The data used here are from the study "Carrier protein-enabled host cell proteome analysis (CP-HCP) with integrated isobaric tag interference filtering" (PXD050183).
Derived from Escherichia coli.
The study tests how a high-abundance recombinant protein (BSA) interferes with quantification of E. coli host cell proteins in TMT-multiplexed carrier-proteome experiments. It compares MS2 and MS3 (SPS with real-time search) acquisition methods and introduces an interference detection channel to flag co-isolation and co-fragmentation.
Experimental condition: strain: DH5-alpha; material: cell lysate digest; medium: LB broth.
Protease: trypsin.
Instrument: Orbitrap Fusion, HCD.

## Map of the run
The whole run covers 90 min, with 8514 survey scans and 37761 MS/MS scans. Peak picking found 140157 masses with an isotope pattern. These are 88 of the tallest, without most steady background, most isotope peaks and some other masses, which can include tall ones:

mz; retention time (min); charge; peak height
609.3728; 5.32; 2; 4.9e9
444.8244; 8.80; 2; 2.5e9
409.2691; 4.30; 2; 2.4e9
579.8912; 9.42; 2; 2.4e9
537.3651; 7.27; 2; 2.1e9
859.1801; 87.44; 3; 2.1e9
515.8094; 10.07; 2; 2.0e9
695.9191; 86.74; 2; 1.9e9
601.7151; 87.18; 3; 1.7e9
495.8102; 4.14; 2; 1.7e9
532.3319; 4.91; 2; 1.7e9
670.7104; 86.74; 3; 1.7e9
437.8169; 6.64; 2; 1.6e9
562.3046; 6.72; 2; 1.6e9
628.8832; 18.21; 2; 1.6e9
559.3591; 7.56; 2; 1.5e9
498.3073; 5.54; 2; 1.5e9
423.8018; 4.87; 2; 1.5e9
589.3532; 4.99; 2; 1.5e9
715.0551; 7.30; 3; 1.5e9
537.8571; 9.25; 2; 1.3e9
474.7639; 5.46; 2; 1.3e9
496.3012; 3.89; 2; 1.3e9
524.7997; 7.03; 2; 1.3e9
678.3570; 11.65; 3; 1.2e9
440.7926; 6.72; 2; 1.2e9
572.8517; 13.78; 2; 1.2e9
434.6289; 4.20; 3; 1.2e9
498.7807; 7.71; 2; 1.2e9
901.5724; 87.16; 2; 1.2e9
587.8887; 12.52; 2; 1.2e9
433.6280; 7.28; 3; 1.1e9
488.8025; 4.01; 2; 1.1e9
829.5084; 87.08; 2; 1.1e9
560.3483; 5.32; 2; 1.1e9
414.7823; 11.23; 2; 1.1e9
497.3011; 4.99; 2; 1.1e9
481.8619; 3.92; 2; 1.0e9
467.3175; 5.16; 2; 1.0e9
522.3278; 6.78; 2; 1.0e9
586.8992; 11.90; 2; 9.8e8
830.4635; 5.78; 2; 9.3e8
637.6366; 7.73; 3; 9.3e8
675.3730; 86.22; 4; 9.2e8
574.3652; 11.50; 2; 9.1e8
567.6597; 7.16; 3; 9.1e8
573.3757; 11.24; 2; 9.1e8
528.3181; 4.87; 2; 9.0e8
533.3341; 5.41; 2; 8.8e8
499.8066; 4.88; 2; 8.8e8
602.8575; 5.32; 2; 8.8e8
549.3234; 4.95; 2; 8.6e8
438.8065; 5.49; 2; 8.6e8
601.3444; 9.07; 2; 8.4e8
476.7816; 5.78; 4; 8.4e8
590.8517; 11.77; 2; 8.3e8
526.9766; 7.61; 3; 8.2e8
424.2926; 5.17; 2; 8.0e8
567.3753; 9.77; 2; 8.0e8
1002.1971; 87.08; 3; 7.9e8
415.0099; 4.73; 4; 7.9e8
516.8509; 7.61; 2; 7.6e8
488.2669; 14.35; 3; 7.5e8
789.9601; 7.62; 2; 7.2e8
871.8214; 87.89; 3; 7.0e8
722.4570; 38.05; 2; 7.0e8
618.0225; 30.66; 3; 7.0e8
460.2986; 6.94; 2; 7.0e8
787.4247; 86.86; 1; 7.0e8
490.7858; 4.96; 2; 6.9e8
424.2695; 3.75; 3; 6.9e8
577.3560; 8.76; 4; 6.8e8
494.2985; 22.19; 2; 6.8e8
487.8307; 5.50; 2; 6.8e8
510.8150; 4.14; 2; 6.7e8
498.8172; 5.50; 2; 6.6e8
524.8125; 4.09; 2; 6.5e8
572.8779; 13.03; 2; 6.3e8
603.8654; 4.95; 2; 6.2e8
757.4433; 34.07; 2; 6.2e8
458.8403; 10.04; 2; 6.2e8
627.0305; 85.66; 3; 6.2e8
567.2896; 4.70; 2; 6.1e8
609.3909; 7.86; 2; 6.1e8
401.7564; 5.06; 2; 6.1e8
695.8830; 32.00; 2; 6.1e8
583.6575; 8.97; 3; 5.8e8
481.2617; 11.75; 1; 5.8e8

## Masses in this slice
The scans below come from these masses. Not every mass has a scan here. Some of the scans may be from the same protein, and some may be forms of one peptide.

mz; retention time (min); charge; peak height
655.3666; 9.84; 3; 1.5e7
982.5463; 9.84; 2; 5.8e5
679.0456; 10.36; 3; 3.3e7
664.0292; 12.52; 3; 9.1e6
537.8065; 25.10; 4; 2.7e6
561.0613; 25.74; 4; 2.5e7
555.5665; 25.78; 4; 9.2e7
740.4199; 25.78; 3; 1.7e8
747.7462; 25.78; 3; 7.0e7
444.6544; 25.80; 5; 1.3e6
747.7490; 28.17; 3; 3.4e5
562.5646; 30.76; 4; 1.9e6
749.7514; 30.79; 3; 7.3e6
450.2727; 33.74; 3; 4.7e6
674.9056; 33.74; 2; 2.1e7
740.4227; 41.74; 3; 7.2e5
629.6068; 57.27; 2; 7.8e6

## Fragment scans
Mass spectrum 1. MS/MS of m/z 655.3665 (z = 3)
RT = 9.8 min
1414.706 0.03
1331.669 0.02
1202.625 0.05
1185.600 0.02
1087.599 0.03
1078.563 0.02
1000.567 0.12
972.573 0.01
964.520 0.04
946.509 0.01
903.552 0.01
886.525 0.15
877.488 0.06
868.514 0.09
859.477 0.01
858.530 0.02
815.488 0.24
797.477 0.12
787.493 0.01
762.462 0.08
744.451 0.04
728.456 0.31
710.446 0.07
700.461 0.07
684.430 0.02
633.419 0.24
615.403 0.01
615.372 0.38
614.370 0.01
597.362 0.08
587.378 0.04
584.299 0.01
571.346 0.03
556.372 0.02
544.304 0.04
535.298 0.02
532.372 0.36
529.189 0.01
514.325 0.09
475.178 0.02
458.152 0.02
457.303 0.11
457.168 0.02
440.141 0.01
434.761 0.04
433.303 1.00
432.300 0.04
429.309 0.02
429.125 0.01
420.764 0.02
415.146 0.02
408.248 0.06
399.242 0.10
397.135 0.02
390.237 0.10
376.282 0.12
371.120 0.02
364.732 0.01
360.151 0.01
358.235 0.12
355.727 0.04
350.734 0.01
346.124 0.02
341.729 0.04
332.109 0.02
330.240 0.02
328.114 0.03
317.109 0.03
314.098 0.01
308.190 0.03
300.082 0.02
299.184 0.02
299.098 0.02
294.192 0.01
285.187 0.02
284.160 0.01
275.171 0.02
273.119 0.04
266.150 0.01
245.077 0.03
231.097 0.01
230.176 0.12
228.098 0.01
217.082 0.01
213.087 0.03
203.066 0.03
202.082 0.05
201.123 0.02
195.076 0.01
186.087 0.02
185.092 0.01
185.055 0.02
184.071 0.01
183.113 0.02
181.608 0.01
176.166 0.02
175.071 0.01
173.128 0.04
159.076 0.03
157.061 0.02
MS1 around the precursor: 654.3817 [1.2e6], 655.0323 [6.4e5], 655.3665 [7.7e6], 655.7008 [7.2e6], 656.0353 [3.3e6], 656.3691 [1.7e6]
Fragment annotation:
376.282 → y1
433.303 → y2
532.372 → y3
633.419 → y4
762.462 → y5
877.488 → y6
964.520 → y7
1078.563 → y8
358.235 → b1
457.303 → b2
514.325 → b3
615.372 → b4
728.456 → b5
815.488 → b6
886.525 → b7
1000.567 → b8
1087.599 → b9
1202.625 → b10
1331.669 → b11
615.403 → y4-H2O
744.451 → y5-H2O
859.477 → y6-H2O
946.509 → y7-H2O
597.362 → b4-H2O
710.446 → b5-H2O
797.477 → b6-H2O
868.514 → b7-H2O
1185.600 → b10-NH3
1414.706 → b12-H2O
330.240 → a1
429.309 → a2
587.378 → a4
700.461 → a5
787.493 → a6
858.530 → a7
972.573 → a8
159.076 → int GT
173.128 → int IS-CO
175.071 → int SD-CO
183.113 → int IS-H2O
184.071 → int NS-H2O
185.055 → int SD-H2O
186.087 → int AN
201.123 → int IS
202.082 → int NS
203.066 → int SD
213.087 → int ET-H2O
217.082 → int DE-CO
231.097 → int ET
245.077 → int DE
273.119 → int SAN
299.098 → int NSD-H2O
314.098 → int SDE-H2O
317.109 → int NSD
328.114 → int DET-H2O
332.109 → int SDE
346.124 → int DET
360.151 → int SANS
Plausible peptides:
1. (tmt)-QVGTISANSDETVGK(tmt) - 0.99
Source protein: Chaperonin GroEL (groEL, P0A6F7)

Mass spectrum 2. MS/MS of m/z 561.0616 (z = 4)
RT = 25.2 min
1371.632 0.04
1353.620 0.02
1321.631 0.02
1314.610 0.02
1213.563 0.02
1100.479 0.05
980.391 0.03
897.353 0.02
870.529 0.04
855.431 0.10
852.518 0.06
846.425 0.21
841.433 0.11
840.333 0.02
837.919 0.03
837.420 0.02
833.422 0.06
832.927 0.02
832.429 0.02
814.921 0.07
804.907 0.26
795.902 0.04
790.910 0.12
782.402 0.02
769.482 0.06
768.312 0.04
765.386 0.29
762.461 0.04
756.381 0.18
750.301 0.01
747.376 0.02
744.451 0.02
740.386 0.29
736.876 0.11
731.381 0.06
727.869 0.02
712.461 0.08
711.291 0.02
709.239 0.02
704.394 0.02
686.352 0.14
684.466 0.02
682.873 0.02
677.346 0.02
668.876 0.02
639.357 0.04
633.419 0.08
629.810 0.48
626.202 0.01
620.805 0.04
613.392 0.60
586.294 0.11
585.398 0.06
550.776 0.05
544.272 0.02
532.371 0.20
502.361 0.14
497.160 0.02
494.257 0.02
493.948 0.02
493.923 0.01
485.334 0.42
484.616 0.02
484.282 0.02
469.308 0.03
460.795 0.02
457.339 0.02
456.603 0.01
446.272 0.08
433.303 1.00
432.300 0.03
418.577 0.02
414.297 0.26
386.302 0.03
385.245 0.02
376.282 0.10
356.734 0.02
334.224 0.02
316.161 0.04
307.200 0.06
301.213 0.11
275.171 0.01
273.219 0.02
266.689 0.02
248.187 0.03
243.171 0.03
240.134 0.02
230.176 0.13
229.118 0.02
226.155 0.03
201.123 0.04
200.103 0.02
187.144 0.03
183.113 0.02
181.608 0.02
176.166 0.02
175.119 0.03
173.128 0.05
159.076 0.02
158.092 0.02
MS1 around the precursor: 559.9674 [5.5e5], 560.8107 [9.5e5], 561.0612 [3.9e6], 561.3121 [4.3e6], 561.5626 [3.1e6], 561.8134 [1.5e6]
Relative to scan 1, the neutral mass is about 277.14 Da heavier. The peaks in common include scan 1's y1, y2, y3, y4 and y5.
Fragment annotation:
376.282 → y1
433.303 → y2
532.371 → y3
266.689 → y3^2
633.419 → y4
762.461 → y5
550.776 → y8^2
586.294 → y9^2
629.810 → y10^2
686.352 → y11^2
736.876 → y12^2
765.386 → y13^2
814.921 → y14^2
301.213 → b1
414.297 → b2
485.334 → b3
613.392 → b4
712.461 → b5
769.482 → b6
870.529 → b7
744.451 → y5-H2O
620.805 → y10-H2O^2
677.346 → y11-H2O^2
727.869 → y12-H2O^2
756.381 → y13-H2O^2
852.518 → b7-H2O
273.219 → a1
386.302 → a2
457.339 → a3
585.398 → a4
684.466 → a5
159.076 → int GT
173.128 → int IS-CO
183.113 → int IS-H2O
200.103 → int AQ
201.123 → int IS
Plausible peptides:
1. (tmt)-AIAQVGTISANSDETVGK(tmt) plus a sodium ion in place of a proton (+21.982 Da), site not determined - 0.90
Source protein: Chaperonin GroEL (groEL, P0A6F7)

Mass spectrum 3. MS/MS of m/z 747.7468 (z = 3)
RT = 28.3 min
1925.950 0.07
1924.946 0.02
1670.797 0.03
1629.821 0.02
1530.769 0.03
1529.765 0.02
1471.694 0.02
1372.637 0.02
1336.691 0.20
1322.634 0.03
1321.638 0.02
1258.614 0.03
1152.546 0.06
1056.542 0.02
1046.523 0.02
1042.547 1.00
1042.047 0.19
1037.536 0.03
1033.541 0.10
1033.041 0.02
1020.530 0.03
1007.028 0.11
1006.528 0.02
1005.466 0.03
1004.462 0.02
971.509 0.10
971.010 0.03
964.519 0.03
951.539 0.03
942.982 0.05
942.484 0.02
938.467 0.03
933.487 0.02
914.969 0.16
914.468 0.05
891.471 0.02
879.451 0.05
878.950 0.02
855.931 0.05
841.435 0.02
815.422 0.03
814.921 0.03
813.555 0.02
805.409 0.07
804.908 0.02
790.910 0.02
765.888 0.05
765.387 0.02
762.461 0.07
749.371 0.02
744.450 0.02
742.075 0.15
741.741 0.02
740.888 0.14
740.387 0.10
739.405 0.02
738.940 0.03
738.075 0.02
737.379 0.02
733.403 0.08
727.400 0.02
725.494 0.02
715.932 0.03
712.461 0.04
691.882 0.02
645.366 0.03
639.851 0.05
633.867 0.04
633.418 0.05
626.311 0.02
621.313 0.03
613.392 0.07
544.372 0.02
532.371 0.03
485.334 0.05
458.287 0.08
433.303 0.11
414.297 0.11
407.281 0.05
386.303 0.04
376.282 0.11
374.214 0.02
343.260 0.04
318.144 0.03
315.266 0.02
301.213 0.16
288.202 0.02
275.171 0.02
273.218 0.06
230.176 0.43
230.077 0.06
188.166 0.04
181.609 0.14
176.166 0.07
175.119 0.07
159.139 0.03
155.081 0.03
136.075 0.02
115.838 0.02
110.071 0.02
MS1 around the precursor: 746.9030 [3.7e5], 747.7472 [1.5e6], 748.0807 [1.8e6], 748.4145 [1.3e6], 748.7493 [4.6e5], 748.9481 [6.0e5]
The same neutral mass as scan 2, at another charge, but 3 min later. Shared peaks include scan 2's b5, y1, y2, y3, y4, y5, y13^2 and y14^2.
Fragment annotation:
376.282 → y1
433.303 → y2
532.371 → y3
633.418 → y4
762.461 → y5
1258.614 → y10
1529.765 → y13
765.387 → y13^2
814.921 → y14^2
878.950 → y15^2
914.468 → y16^2
971.010 → y17^2
301.213 → b1
414.297 → b2
485.334 → b3
613.392 → b4
712.461 → b5
744.450 → y5-H2O
273.218 → a1
386.303 → a2
741.741 → prec-H2O^3
742.075 → prec-NH3^3
815.422 → y14^2 isotope
1530.769 → y13 isotope
Plausible peptides:
1. (tmt)-AIAQVGTISANSDETVGK(tmt) with a sodium ion in place of a proton (+21.982 Da) (unlocalised) - 0.90
Source protein: Chaperonin GroEL (groEL, P0A6F7)

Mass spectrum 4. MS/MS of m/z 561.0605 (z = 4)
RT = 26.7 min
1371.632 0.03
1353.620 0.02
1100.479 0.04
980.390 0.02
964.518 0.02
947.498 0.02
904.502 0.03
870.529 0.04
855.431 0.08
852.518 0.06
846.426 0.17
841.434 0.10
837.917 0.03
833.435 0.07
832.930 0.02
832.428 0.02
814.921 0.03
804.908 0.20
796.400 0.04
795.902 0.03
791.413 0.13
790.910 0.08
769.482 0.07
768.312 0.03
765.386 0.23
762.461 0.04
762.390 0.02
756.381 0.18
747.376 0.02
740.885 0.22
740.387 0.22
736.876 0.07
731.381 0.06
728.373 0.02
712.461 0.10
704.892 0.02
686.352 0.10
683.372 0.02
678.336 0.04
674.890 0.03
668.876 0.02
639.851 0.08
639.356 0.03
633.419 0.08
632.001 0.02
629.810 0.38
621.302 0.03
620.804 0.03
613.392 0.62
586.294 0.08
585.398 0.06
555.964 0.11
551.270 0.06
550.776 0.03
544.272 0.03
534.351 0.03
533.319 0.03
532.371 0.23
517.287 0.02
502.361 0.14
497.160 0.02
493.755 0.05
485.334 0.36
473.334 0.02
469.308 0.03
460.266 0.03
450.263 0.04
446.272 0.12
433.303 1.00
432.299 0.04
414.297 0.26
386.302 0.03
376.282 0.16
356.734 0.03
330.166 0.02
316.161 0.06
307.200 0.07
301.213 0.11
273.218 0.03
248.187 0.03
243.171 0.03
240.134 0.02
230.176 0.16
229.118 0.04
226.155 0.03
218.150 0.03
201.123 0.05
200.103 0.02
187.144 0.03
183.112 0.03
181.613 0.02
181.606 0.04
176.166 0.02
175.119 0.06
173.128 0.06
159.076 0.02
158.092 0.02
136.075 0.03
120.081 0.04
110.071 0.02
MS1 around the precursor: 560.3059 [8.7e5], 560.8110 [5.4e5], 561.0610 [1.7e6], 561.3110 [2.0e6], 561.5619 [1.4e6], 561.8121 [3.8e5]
The same precursor as scan 2, but 2 min later. Recurring here: that scan's y5, y8^2, y9^2, y10^2, y11^2, y12^2, y13^2 and y14^2.
Fragment annotation:
376.282 → y1
433.303 → y2
532.371 → y3
633.419 → y4
762.461 → y5
493.755 → y7^2
550.776 → y8^2
586.294 → y9^2
629.810 → y10^2
686.352 → y11^2
736.876 → y12^2
765.386 → y13^2
814.921 → y14^2
301.213 → b1
414.297 → b2
485.334 → b3
613.392 → b4
712.461 → b5
769.482 → b6
870.529 → b7
620.804 → y10-H2O^2
621.302 → y10-NH3^2
728.373 → y12-NH3^2
756.381 → y13-H2O^2
852.518 → b7-H2O
273.218 → a1
386.302 → a2
585.398 → a4
159.076 → int GT
173.128 → int IS-CO
183.112 → int IS-H2O
200.103 → int AQ
201.123 → int IS
330.166 → int ETV
Plausible peptides:
1. (tmt)-AIAQVGTISANSDETVGK(tmt) and a sodium ion in place of a proton (+21.982 Da), position not fixed by the fragments - 0.90
Source protein: Chaperonin GroEL (groEL, P0A6F7)

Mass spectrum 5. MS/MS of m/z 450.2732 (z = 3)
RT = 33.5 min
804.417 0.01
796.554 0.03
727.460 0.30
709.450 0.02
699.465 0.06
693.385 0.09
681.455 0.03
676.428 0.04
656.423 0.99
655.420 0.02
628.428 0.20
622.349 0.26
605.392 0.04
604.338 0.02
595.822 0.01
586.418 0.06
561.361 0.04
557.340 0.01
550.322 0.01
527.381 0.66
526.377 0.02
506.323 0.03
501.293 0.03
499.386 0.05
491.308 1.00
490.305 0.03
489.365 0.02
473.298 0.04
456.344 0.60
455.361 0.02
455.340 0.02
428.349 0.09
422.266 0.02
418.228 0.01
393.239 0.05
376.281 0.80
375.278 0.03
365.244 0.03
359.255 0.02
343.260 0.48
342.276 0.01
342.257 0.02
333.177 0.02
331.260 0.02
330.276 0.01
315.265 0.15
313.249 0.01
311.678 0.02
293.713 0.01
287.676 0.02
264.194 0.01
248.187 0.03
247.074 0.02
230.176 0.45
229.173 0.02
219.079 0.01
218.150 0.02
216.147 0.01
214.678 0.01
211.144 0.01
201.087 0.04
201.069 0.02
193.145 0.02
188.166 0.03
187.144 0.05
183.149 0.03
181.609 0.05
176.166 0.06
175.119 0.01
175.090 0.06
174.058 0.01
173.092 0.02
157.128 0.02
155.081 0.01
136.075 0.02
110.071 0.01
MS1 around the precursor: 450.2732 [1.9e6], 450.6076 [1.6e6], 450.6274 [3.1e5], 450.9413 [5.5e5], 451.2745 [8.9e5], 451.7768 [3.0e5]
Fragment annotation:
376.281 → y1
491.308 → y2
622.349 → y3
311.678 → y3^2
693.385 → y4
343.260 → b1
456.344 → b2
527.381 → b3
656.423 → b4
727.460 → b5
359.255 → y1-NH3
473.298 → y2-H2O
604.338 → y3-H2O
804.417 → y5-H2O
709.450 → b5-H2O
315.265 → a1
428.349 → a2
499.386 → a3
628.428 → a4
699.465 → a5
Plausible peptides:
1. (tmt)-LIAEAMDK(tmt) - 0.99
Source protein: Chaperonin GroEL (groEL, P0A6F7)

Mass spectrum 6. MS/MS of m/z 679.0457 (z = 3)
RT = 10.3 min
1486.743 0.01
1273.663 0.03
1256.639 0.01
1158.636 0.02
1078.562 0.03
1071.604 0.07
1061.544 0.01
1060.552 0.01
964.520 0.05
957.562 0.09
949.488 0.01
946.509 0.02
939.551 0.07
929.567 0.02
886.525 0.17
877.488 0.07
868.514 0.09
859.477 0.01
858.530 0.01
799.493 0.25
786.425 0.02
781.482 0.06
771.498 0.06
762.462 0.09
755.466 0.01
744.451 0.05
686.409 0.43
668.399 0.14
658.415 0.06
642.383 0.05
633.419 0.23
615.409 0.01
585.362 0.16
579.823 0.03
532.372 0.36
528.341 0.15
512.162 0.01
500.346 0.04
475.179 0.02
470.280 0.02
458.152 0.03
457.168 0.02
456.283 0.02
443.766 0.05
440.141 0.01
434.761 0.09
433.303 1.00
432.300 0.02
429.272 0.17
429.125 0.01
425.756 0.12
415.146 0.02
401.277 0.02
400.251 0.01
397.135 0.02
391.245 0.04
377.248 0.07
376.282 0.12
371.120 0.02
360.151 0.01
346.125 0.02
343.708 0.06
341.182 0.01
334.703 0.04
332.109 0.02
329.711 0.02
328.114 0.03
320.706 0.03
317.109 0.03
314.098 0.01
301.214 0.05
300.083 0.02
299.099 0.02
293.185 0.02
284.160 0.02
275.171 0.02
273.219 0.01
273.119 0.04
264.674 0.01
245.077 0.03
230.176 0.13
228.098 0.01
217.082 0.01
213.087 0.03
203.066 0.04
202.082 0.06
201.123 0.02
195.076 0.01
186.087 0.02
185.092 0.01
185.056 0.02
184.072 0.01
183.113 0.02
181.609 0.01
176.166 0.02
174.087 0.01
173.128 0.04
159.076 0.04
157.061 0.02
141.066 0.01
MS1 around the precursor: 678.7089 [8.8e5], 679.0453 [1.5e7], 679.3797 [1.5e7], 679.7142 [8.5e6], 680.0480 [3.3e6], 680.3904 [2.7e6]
Relative to scan 1, the neutral mass is about 71.04 Da heavier. The peaks in common include scan 1's y1, y2, y3, y4, y5, y6, y7 and y8. Shifted by that mass: that scan's b1 to 429.272 (b2 here), b2 to 528.341 (b3 here), b3 to 585.362 (b4 here), b4 to 686.409 (b5 here), b5 to 799.493 (b6 here).
Fragment annotation:
376.282 → y1
433.303 → y2
532.372 → y3
633.419 → y4
762.462 → y5
877.488 → y6
964.520 → y7
1078.562 → y8
301.214 → b1
429.272 → b2
528.341 → b3
585.362 → b4
686.409 → b5
799.493 → b6
886.525 → b7
957.562 → b8
1071.604 → b9
1158.636 → b10
1273.663 → b11
615.409 → y4-H2O
744.451 → y5-H2O
859.477 → y6-H2O
946.509 → y7-H2O
1060.552 → y8-H2O
1061.544 → y8-NH3
668.399 → b5-H2O
781.482 → b6-H2O
868.514 → b7-H2O
939.551 → b8-H2O
1256.639 → b11-NH3
1486.743 → b13-NH3
273.219 → a1
401.277 → a2
500.346 → a3
658.415 → a5
771.498 → a6
858.530 → a7
929.567 → a8
141.066 → int GT-H2O
159.076 → int GT
173.128 → int IS-CO
174.087 → int NS-CO
183.113 → int IS-H2O
184.072 → int NS-H2O
185.056 → int SD-H2O
186.087 → int AN
201.123 → int IS
202.082 → int NS
203.066 → int SD
217.082 → int DE-CO
245.077 → int DE
273.119 → int SAN
299.099 → int NSD-H2O
314.098 → int SDE-H2O
317.109 → int NSD
328.114 → int DET-H2O
332.109 → int SDE
346.125 → int DET
360.151 → int SANS
Plausible peptides:
1. (tmt)-AQVGTISANSDETVGK(tmt) - 0.99
Source protein: Chaperonin GroEL (groEL, P0A6F7)

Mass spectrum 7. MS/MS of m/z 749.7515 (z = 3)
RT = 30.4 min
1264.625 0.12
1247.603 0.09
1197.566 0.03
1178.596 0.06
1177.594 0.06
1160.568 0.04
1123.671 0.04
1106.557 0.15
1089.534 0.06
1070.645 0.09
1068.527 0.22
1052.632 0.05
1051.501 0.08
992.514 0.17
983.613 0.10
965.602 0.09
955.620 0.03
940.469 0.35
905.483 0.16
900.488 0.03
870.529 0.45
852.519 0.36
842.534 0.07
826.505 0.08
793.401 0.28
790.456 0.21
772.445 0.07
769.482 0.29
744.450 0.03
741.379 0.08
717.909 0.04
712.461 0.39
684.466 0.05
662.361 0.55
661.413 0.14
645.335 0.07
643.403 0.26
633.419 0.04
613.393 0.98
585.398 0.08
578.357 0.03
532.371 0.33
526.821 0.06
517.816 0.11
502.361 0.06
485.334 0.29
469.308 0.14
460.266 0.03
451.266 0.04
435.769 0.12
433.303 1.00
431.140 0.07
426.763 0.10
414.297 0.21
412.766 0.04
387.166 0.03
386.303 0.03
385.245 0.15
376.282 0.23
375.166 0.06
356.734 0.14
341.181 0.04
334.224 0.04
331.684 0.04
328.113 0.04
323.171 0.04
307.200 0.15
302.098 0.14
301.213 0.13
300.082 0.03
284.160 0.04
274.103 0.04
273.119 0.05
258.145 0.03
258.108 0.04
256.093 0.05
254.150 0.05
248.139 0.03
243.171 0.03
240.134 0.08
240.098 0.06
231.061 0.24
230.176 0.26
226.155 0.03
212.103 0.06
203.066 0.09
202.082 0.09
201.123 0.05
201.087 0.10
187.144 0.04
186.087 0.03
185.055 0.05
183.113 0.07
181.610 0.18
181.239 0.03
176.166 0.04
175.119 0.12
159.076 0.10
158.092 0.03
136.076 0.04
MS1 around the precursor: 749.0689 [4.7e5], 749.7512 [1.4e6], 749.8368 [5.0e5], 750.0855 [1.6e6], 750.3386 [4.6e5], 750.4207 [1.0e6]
Against scan 3, this peptide measures about 6.01 Da heavier. Shared peaks include that scan's b1, b2, b3, b4, b5, y1, y2 and y3. Shifted by that mass: scan 3's y10 to 1264.625.
Fragment annotation:
376.282 → y1
433.303 → y2
532.371 → y3
661.413 → y4
790.456 → y5
905.483 → y6
992.514 → y7
1106.557 → y8
1177.594 → y9
1264.625 → y10
301.213 → b1
414.297 → b2
485.334 → b3
613.393 → b4
712.461 → b5
769.482 → b6
870.529 → b7
983.613 → b8
1070.645 → b9
643.403 → y4-H2O
772.445 → y5-H2O
1089.534 → y8-NH3
1160.568 → y9-NH3
1247.603 → y10-NH3
852.519 → b7-H2O
965.602 → b8-H2O
1052.632 → b9-H2O
1123.671 → b10-H2O
386.303 → a2
585.398 → a4
684.466 → a5
842.534 → a7
955.620 → a8
158.092 → int AN-CO
159.076 → int GT
183.113 → int IS-H2O
185.055 → int SD-H2O
186.087 → int AN
201.123 → int IS
202.082 → int NS
203.066 → int SD
240.134 → int VGT-H2O
258.145 → int VGT
273.119 → int SAN
1178.596 → y9 isotope
Plausible peptides:
1. (tmt)-AIAQVGTISANSDET(fo)VGK(tmt) - 0.90
Source protein: Chaperonin GroEL (groEL, P0A6F7)

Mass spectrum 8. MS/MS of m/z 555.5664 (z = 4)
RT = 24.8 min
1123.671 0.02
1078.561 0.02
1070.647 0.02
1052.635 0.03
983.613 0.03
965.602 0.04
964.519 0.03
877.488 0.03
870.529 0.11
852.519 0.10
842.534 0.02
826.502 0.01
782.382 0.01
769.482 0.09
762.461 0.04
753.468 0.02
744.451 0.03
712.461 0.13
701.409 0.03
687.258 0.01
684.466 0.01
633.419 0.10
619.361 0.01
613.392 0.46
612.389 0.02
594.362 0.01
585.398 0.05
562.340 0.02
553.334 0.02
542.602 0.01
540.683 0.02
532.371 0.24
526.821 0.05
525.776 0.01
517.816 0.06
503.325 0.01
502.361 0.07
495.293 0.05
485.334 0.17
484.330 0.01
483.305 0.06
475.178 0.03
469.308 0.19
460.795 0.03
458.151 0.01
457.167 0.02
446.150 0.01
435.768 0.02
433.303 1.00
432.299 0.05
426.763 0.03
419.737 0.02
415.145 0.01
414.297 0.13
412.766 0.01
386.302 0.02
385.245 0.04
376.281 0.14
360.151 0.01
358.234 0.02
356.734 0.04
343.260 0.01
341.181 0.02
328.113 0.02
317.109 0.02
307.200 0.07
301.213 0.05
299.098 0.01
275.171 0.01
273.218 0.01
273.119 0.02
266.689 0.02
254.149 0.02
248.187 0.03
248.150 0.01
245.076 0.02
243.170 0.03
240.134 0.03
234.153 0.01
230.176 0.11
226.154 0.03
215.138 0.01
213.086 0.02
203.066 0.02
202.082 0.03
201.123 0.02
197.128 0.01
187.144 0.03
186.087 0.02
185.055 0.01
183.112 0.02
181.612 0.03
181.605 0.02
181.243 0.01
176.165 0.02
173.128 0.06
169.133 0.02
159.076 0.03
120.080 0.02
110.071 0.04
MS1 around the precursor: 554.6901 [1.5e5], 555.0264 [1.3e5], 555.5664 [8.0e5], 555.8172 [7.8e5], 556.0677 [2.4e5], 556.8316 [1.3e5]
Against scan 4, this peptide measures about 21.98 Da lighter. The peaks in common include scan 4's b5, b6, b7, y1, y2, y3, y4 and y5.
Fragment annotation:
376.281 → y1
433.303 → y2
532.371 → y3
266.689 → y3^2
633.419 → y4
762.461 → y5
877.488 → y6
964.519 → y7
1078.561 → y8
301.213 → b1
414.297 → b2
485.334 → b3
613.392 → b4
712.461 → b5
769.482 → b6
870.529 → b7
983.613 → b8
1070.647 → b9
744.451 → y5-H2O
852.519 → b7-H2O
965.602 → b8-H2O
1052.635 → b9-H2O
1123.671 → b10-H2O
273.218 → a1
386.302 → a2
585.398 → a4
684.466 → a5
842.534 → a7
159.076 → int GT
173.128 → int IS-CO
183.112 → int IS-H2O
185.055 → int SD-H2O
186.087 → int AN
187.144 → int TI-CO
197.128 → int TI-H2O
201.123 → int IS
202.082 → int NS
203.066 → int SD
215.138 → int TI
273.119 → int SAN
Plausible peptides:
1. (tmt)-AIAQVGTISANSDETVGK(tmt) - 0.99
Source protein: Chaperonin GroEL (groEL, P0A6F7)

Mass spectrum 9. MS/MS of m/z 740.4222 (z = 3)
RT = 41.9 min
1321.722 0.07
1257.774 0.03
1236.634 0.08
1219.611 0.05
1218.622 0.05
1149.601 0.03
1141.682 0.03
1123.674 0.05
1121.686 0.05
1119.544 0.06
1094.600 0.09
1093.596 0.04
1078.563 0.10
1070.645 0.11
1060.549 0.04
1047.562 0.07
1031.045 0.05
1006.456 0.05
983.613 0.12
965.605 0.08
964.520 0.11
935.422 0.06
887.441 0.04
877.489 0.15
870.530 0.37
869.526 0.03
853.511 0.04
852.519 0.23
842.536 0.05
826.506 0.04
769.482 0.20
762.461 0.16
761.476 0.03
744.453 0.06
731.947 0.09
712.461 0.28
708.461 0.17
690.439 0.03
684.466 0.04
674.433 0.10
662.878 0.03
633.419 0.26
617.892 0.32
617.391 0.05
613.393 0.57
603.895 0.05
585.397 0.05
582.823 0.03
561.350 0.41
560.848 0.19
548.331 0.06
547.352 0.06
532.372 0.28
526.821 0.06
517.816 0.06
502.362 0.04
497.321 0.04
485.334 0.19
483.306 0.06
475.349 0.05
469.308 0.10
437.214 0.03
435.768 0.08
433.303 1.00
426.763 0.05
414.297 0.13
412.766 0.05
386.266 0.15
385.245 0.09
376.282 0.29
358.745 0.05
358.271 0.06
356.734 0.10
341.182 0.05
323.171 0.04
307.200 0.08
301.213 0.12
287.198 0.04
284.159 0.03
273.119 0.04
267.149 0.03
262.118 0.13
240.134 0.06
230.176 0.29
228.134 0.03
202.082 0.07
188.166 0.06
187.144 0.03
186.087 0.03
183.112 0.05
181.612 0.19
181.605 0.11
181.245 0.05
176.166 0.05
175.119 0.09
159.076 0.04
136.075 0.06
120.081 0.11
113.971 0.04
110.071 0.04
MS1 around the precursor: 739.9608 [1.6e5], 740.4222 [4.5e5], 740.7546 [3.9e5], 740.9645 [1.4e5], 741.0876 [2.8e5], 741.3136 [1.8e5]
The same neutral mass as scan 8, at another charge, but 17 min later. Shared peaks include that scan's y1, y2, y3, y4, y5, y6, y7 and y8.
Fragment annotation:
376.282 → y1
433.303 → y2
532.372 → y3
633.419 → y4
762.461 → y5
877.489 → y6
964.520 → y7
1078.563 → y8
1149.601 → y9
1236.634 → y10
301.213 → b1
414.297 → b2
485.334 → b3
613.393 → b4
712.461 → b5
769.482 → b6
870.530 → b7
983.613 → b8
1070.645 → b9
1141.682 → b10
744.453 → y5-H2O
1060.549 → y8-H2O
1218.622 → y10-H2O
1219.611 → y10-NH3
852.519 → b7-H2O
853.511 → b7-NH3
965.605 → b8-H2O
1123.674 → b10-H2O
585.397 → a4
684.466 → a5
842.536 → a7
159.076 → int GT
186.087 → int AN
202.082 → int NS
228.134 → int QV
273.119 → int SAN
Plausible peptides:
1. (tmt)-AIAQVGTISANSDETVGK(tmt) - 0.99
Source protein: Chaperonin GroEL (groEL, P0A6F7)

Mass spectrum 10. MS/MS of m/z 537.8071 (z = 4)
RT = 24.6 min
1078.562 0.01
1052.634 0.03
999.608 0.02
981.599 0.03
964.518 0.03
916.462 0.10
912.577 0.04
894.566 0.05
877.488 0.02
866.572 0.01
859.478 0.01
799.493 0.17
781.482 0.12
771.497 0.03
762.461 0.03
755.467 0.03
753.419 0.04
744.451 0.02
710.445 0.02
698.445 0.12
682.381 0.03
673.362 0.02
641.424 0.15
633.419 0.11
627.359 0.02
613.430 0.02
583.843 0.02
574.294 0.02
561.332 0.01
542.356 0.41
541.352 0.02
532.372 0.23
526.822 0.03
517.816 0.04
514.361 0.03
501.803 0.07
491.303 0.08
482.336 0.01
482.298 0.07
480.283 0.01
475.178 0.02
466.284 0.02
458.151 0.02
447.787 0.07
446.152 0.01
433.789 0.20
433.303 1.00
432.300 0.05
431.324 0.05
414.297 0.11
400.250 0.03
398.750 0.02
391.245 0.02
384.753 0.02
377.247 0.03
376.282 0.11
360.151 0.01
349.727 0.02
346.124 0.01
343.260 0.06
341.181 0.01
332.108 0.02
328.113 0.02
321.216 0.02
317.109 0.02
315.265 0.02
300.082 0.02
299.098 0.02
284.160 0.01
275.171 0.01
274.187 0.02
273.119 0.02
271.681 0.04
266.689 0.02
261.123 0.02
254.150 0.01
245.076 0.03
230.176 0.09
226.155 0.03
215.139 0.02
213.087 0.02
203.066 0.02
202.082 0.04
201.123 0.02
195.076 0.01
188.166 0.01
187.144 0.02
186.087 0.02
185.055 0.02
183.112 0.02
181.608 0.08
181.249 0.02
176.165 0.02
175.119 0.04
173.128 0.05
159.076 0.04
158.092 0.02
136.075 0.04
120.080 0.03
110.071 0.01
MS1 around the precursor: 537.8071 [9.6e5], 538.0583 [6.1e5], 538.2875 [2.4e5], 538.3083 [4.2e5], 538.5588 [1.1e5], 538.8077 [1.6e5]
Relative to scan 8, this peptide measures about 71.04 Da lighter. Shared peaks include scan 8's y2, y3, y3^2, y4, y5, y6, y7 and y8. Moved by the same mass: that scan's b2 to 343.260 (b1 here), b3 to 414.297 (b2 here), b4 to 542.356 (b3 here), b5 to 641.424 (b4 here), b6 to 698.445 (b5 here).
Fragment annotation:
376.282 → y1
433.303 → y2
532.372 → y3
266.689 → y3^2
633.419 → y4
762.461 → y5
877.488 → y6
964.518 → y7
1078.562 → y8
343.260 → b1
414.297 → b2
542.356 → b3
641.424 → b4
698.445 → b5
799.493 → b6
912.577 → b7
999.608 → b8
744.451 → y5-H2O
859.478 → y6-H2O
781.482 → b6-H2O
894.566 → b7-H2O
981.599 → b8-H2O
1052.634 → b9-H2O
315.265 → a1
514.361 → a3
613.430 → a4
771.497 → a6
159.076 → int GT
Plausible peptides:
1. (tmt)-IAQVGTISANSDETVGK(tmt) - 0.99
Source protein: Chaperonin GroEL (groEL, P0A6F7)

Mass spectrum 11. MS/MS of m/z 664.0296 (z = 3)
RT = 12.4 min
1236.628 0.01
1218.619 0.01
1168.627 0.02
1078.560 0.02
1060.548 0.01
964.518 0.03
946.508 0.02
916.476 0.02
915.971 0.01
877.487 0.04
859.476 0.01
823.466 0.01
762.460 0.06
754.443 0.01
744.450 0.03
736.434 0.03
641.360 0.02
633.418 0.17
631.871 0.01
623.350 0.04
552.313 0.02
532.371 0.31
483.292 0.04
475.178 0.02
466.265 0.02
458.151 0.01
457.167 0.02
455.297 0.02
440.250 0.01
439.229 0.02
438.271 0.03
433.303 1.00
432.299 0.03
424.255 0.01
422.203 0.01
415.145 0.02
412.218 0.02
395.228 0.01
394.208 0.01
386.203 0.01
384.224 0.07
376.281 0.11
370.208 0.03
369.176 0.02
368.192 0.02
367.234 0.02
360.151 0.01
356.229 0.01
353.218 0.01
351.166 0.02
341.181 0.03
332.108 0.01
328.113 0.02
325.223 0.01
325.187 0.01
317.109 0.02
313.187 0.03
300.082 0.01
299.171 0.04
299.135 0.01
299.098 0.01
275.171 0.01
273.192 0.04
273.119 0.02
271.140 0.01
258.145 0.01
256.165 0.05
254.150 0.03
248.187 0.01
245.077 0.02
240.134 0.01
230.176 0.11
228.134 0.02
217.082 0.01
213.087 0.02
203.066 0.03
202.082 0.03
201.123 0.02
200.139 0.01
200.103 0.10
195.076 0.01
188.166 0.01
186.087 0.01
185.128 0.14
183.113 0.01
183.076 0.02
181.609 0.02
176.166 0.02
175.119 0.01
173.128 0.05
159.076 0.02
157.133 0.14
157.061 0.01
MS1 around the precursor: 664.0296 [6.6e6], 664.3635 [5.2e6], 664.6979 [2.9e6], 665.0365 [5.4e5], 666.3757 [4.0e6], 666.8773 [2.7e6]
Against scan 8, the neutral mass is about 229.17 Da lighter. The peaks in common include that scan's y1, y2, y3, y4, y5, y6, y7 and y8. Shifted by that mass: scan 8's b2 to 185.128, b3 to 256.165, b4 to 384.224, b5 to 483.292, b7 to 641.360.
Fragment annotation:
376.281 → y1
433.303 → y2
532.371 → y3
633.418 → y4
762.460 → y5
877.487 → y6
964.518 → y7
1078.560 → y8
1236.628 → y10
185.128 → b2
256.165 → b3
384.224 → b4
483.292 → b5
641.360 → b7
754.443 → b8
744.450 → y5-H2O
859.476 → y6-H2O
946.508 → y7-H2O
1060.548 → y8-H2O
1218.619 → y10-H2O
466.265 → b5-NH3
623.350 → b7-H2O
736.434 → b8-H2O
823.466 → b9-H2O
157.133 → a2
356.229 → a4
455.297 → a5
159.076 → int GT
173.128 → int IS-CO
183.113 → int IS-H2O
186.087 → int AN
200.103 → int AQ
200.139 → int QV-CO
201.123 → int IS
202.082 → int NS
203.066 → int SD
217.082 → int DE-CO
228.134 → int QV
240.134 → int VGT-H2O
245.077 → int DE
258.145 → int VGT
273.119 → int SAN
299.098 → int NSD-H2O
299.171 → int AQV
313.187 → int IAQ
317.109 → int NSD
332.108 → int SDE
360.151 → int SANS
386.203 → int QVGT
Plausible peptides:
1. AIAQVGTISANSDETVGK(tmt) - 0.99
Source protein: Chaperonin GroEL (groEL, P0A6F7)

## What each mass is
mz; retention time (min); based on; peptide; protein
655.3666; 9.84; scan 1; (tmt)-QVGTISANSDETVGK(tmt); groEL
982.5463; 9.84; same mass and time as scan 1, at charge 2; (tmt)-QVGTISANSDETVGK(tmt); groEL
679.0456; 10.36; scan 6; (tmt)-AQVGTISANSDETVGK(tmt); groEL
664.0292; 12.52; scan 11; AIAQVGTISANSDETVGK(tmt); groEL
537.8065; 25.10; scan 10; (tmt)-IAQVGTISANSDETVGK(tmt); groEL
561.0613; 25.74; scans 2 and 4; (tmt)-AIAQVGTISANSDETVGK(tmt) with a sodium ion in place of a proton (+21.982 Da) (unlocalised); groEL
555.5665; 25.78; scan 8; (tmt)-AIAQVGTISANSDETVGK(tmt); groEL
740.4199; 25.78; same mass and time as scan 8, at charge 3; (tmt)-AIAQVGTISANSDETVGK(tmt); groEL
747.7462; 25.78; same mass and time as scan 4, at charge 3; (tmt)-AIAQVGTISANSDETVGK(tmt) with a sodium ion in place of a proton (+21.982 Da) (unlocalised); groEL
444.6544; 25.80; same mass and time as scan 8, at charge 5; (tmt)-AIAQVGTISANSDETVGK(tmt); groEL
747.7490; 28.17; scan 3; (tmt)-AIAQVGTISANSDETVGK(tmt) with a sodium ion in place of a proton (+21.982 Da) (unlocalised); groEL
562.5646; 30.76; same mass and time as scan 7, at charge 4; (tmt)-AIAQVGTISANSDET(fo)VGK(tmt); groEL
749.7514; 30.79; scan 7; (tmt)-AIAQVGTISANSDET(fo)VGK(tmt); groEL
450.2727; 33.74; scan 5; (tmt)-LIAEAMDK(tmt); groEL
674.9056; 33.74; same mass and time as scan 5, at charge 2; (tmt)-LIAEAMDK(tmt); groEL
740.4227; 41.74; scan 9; (tmt)-AIAQVGTISANSDETVGK(tmt); groEL
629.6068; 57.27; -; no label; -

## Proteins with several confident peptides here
- Scans 1, 2, 3, 4, 5, 6, 7, 8, 9, 10 and 11: 5 peptides of Chaperonin GroEL (groEL, P0A6F7). These scans cover residues 143-168 of its 548 residues.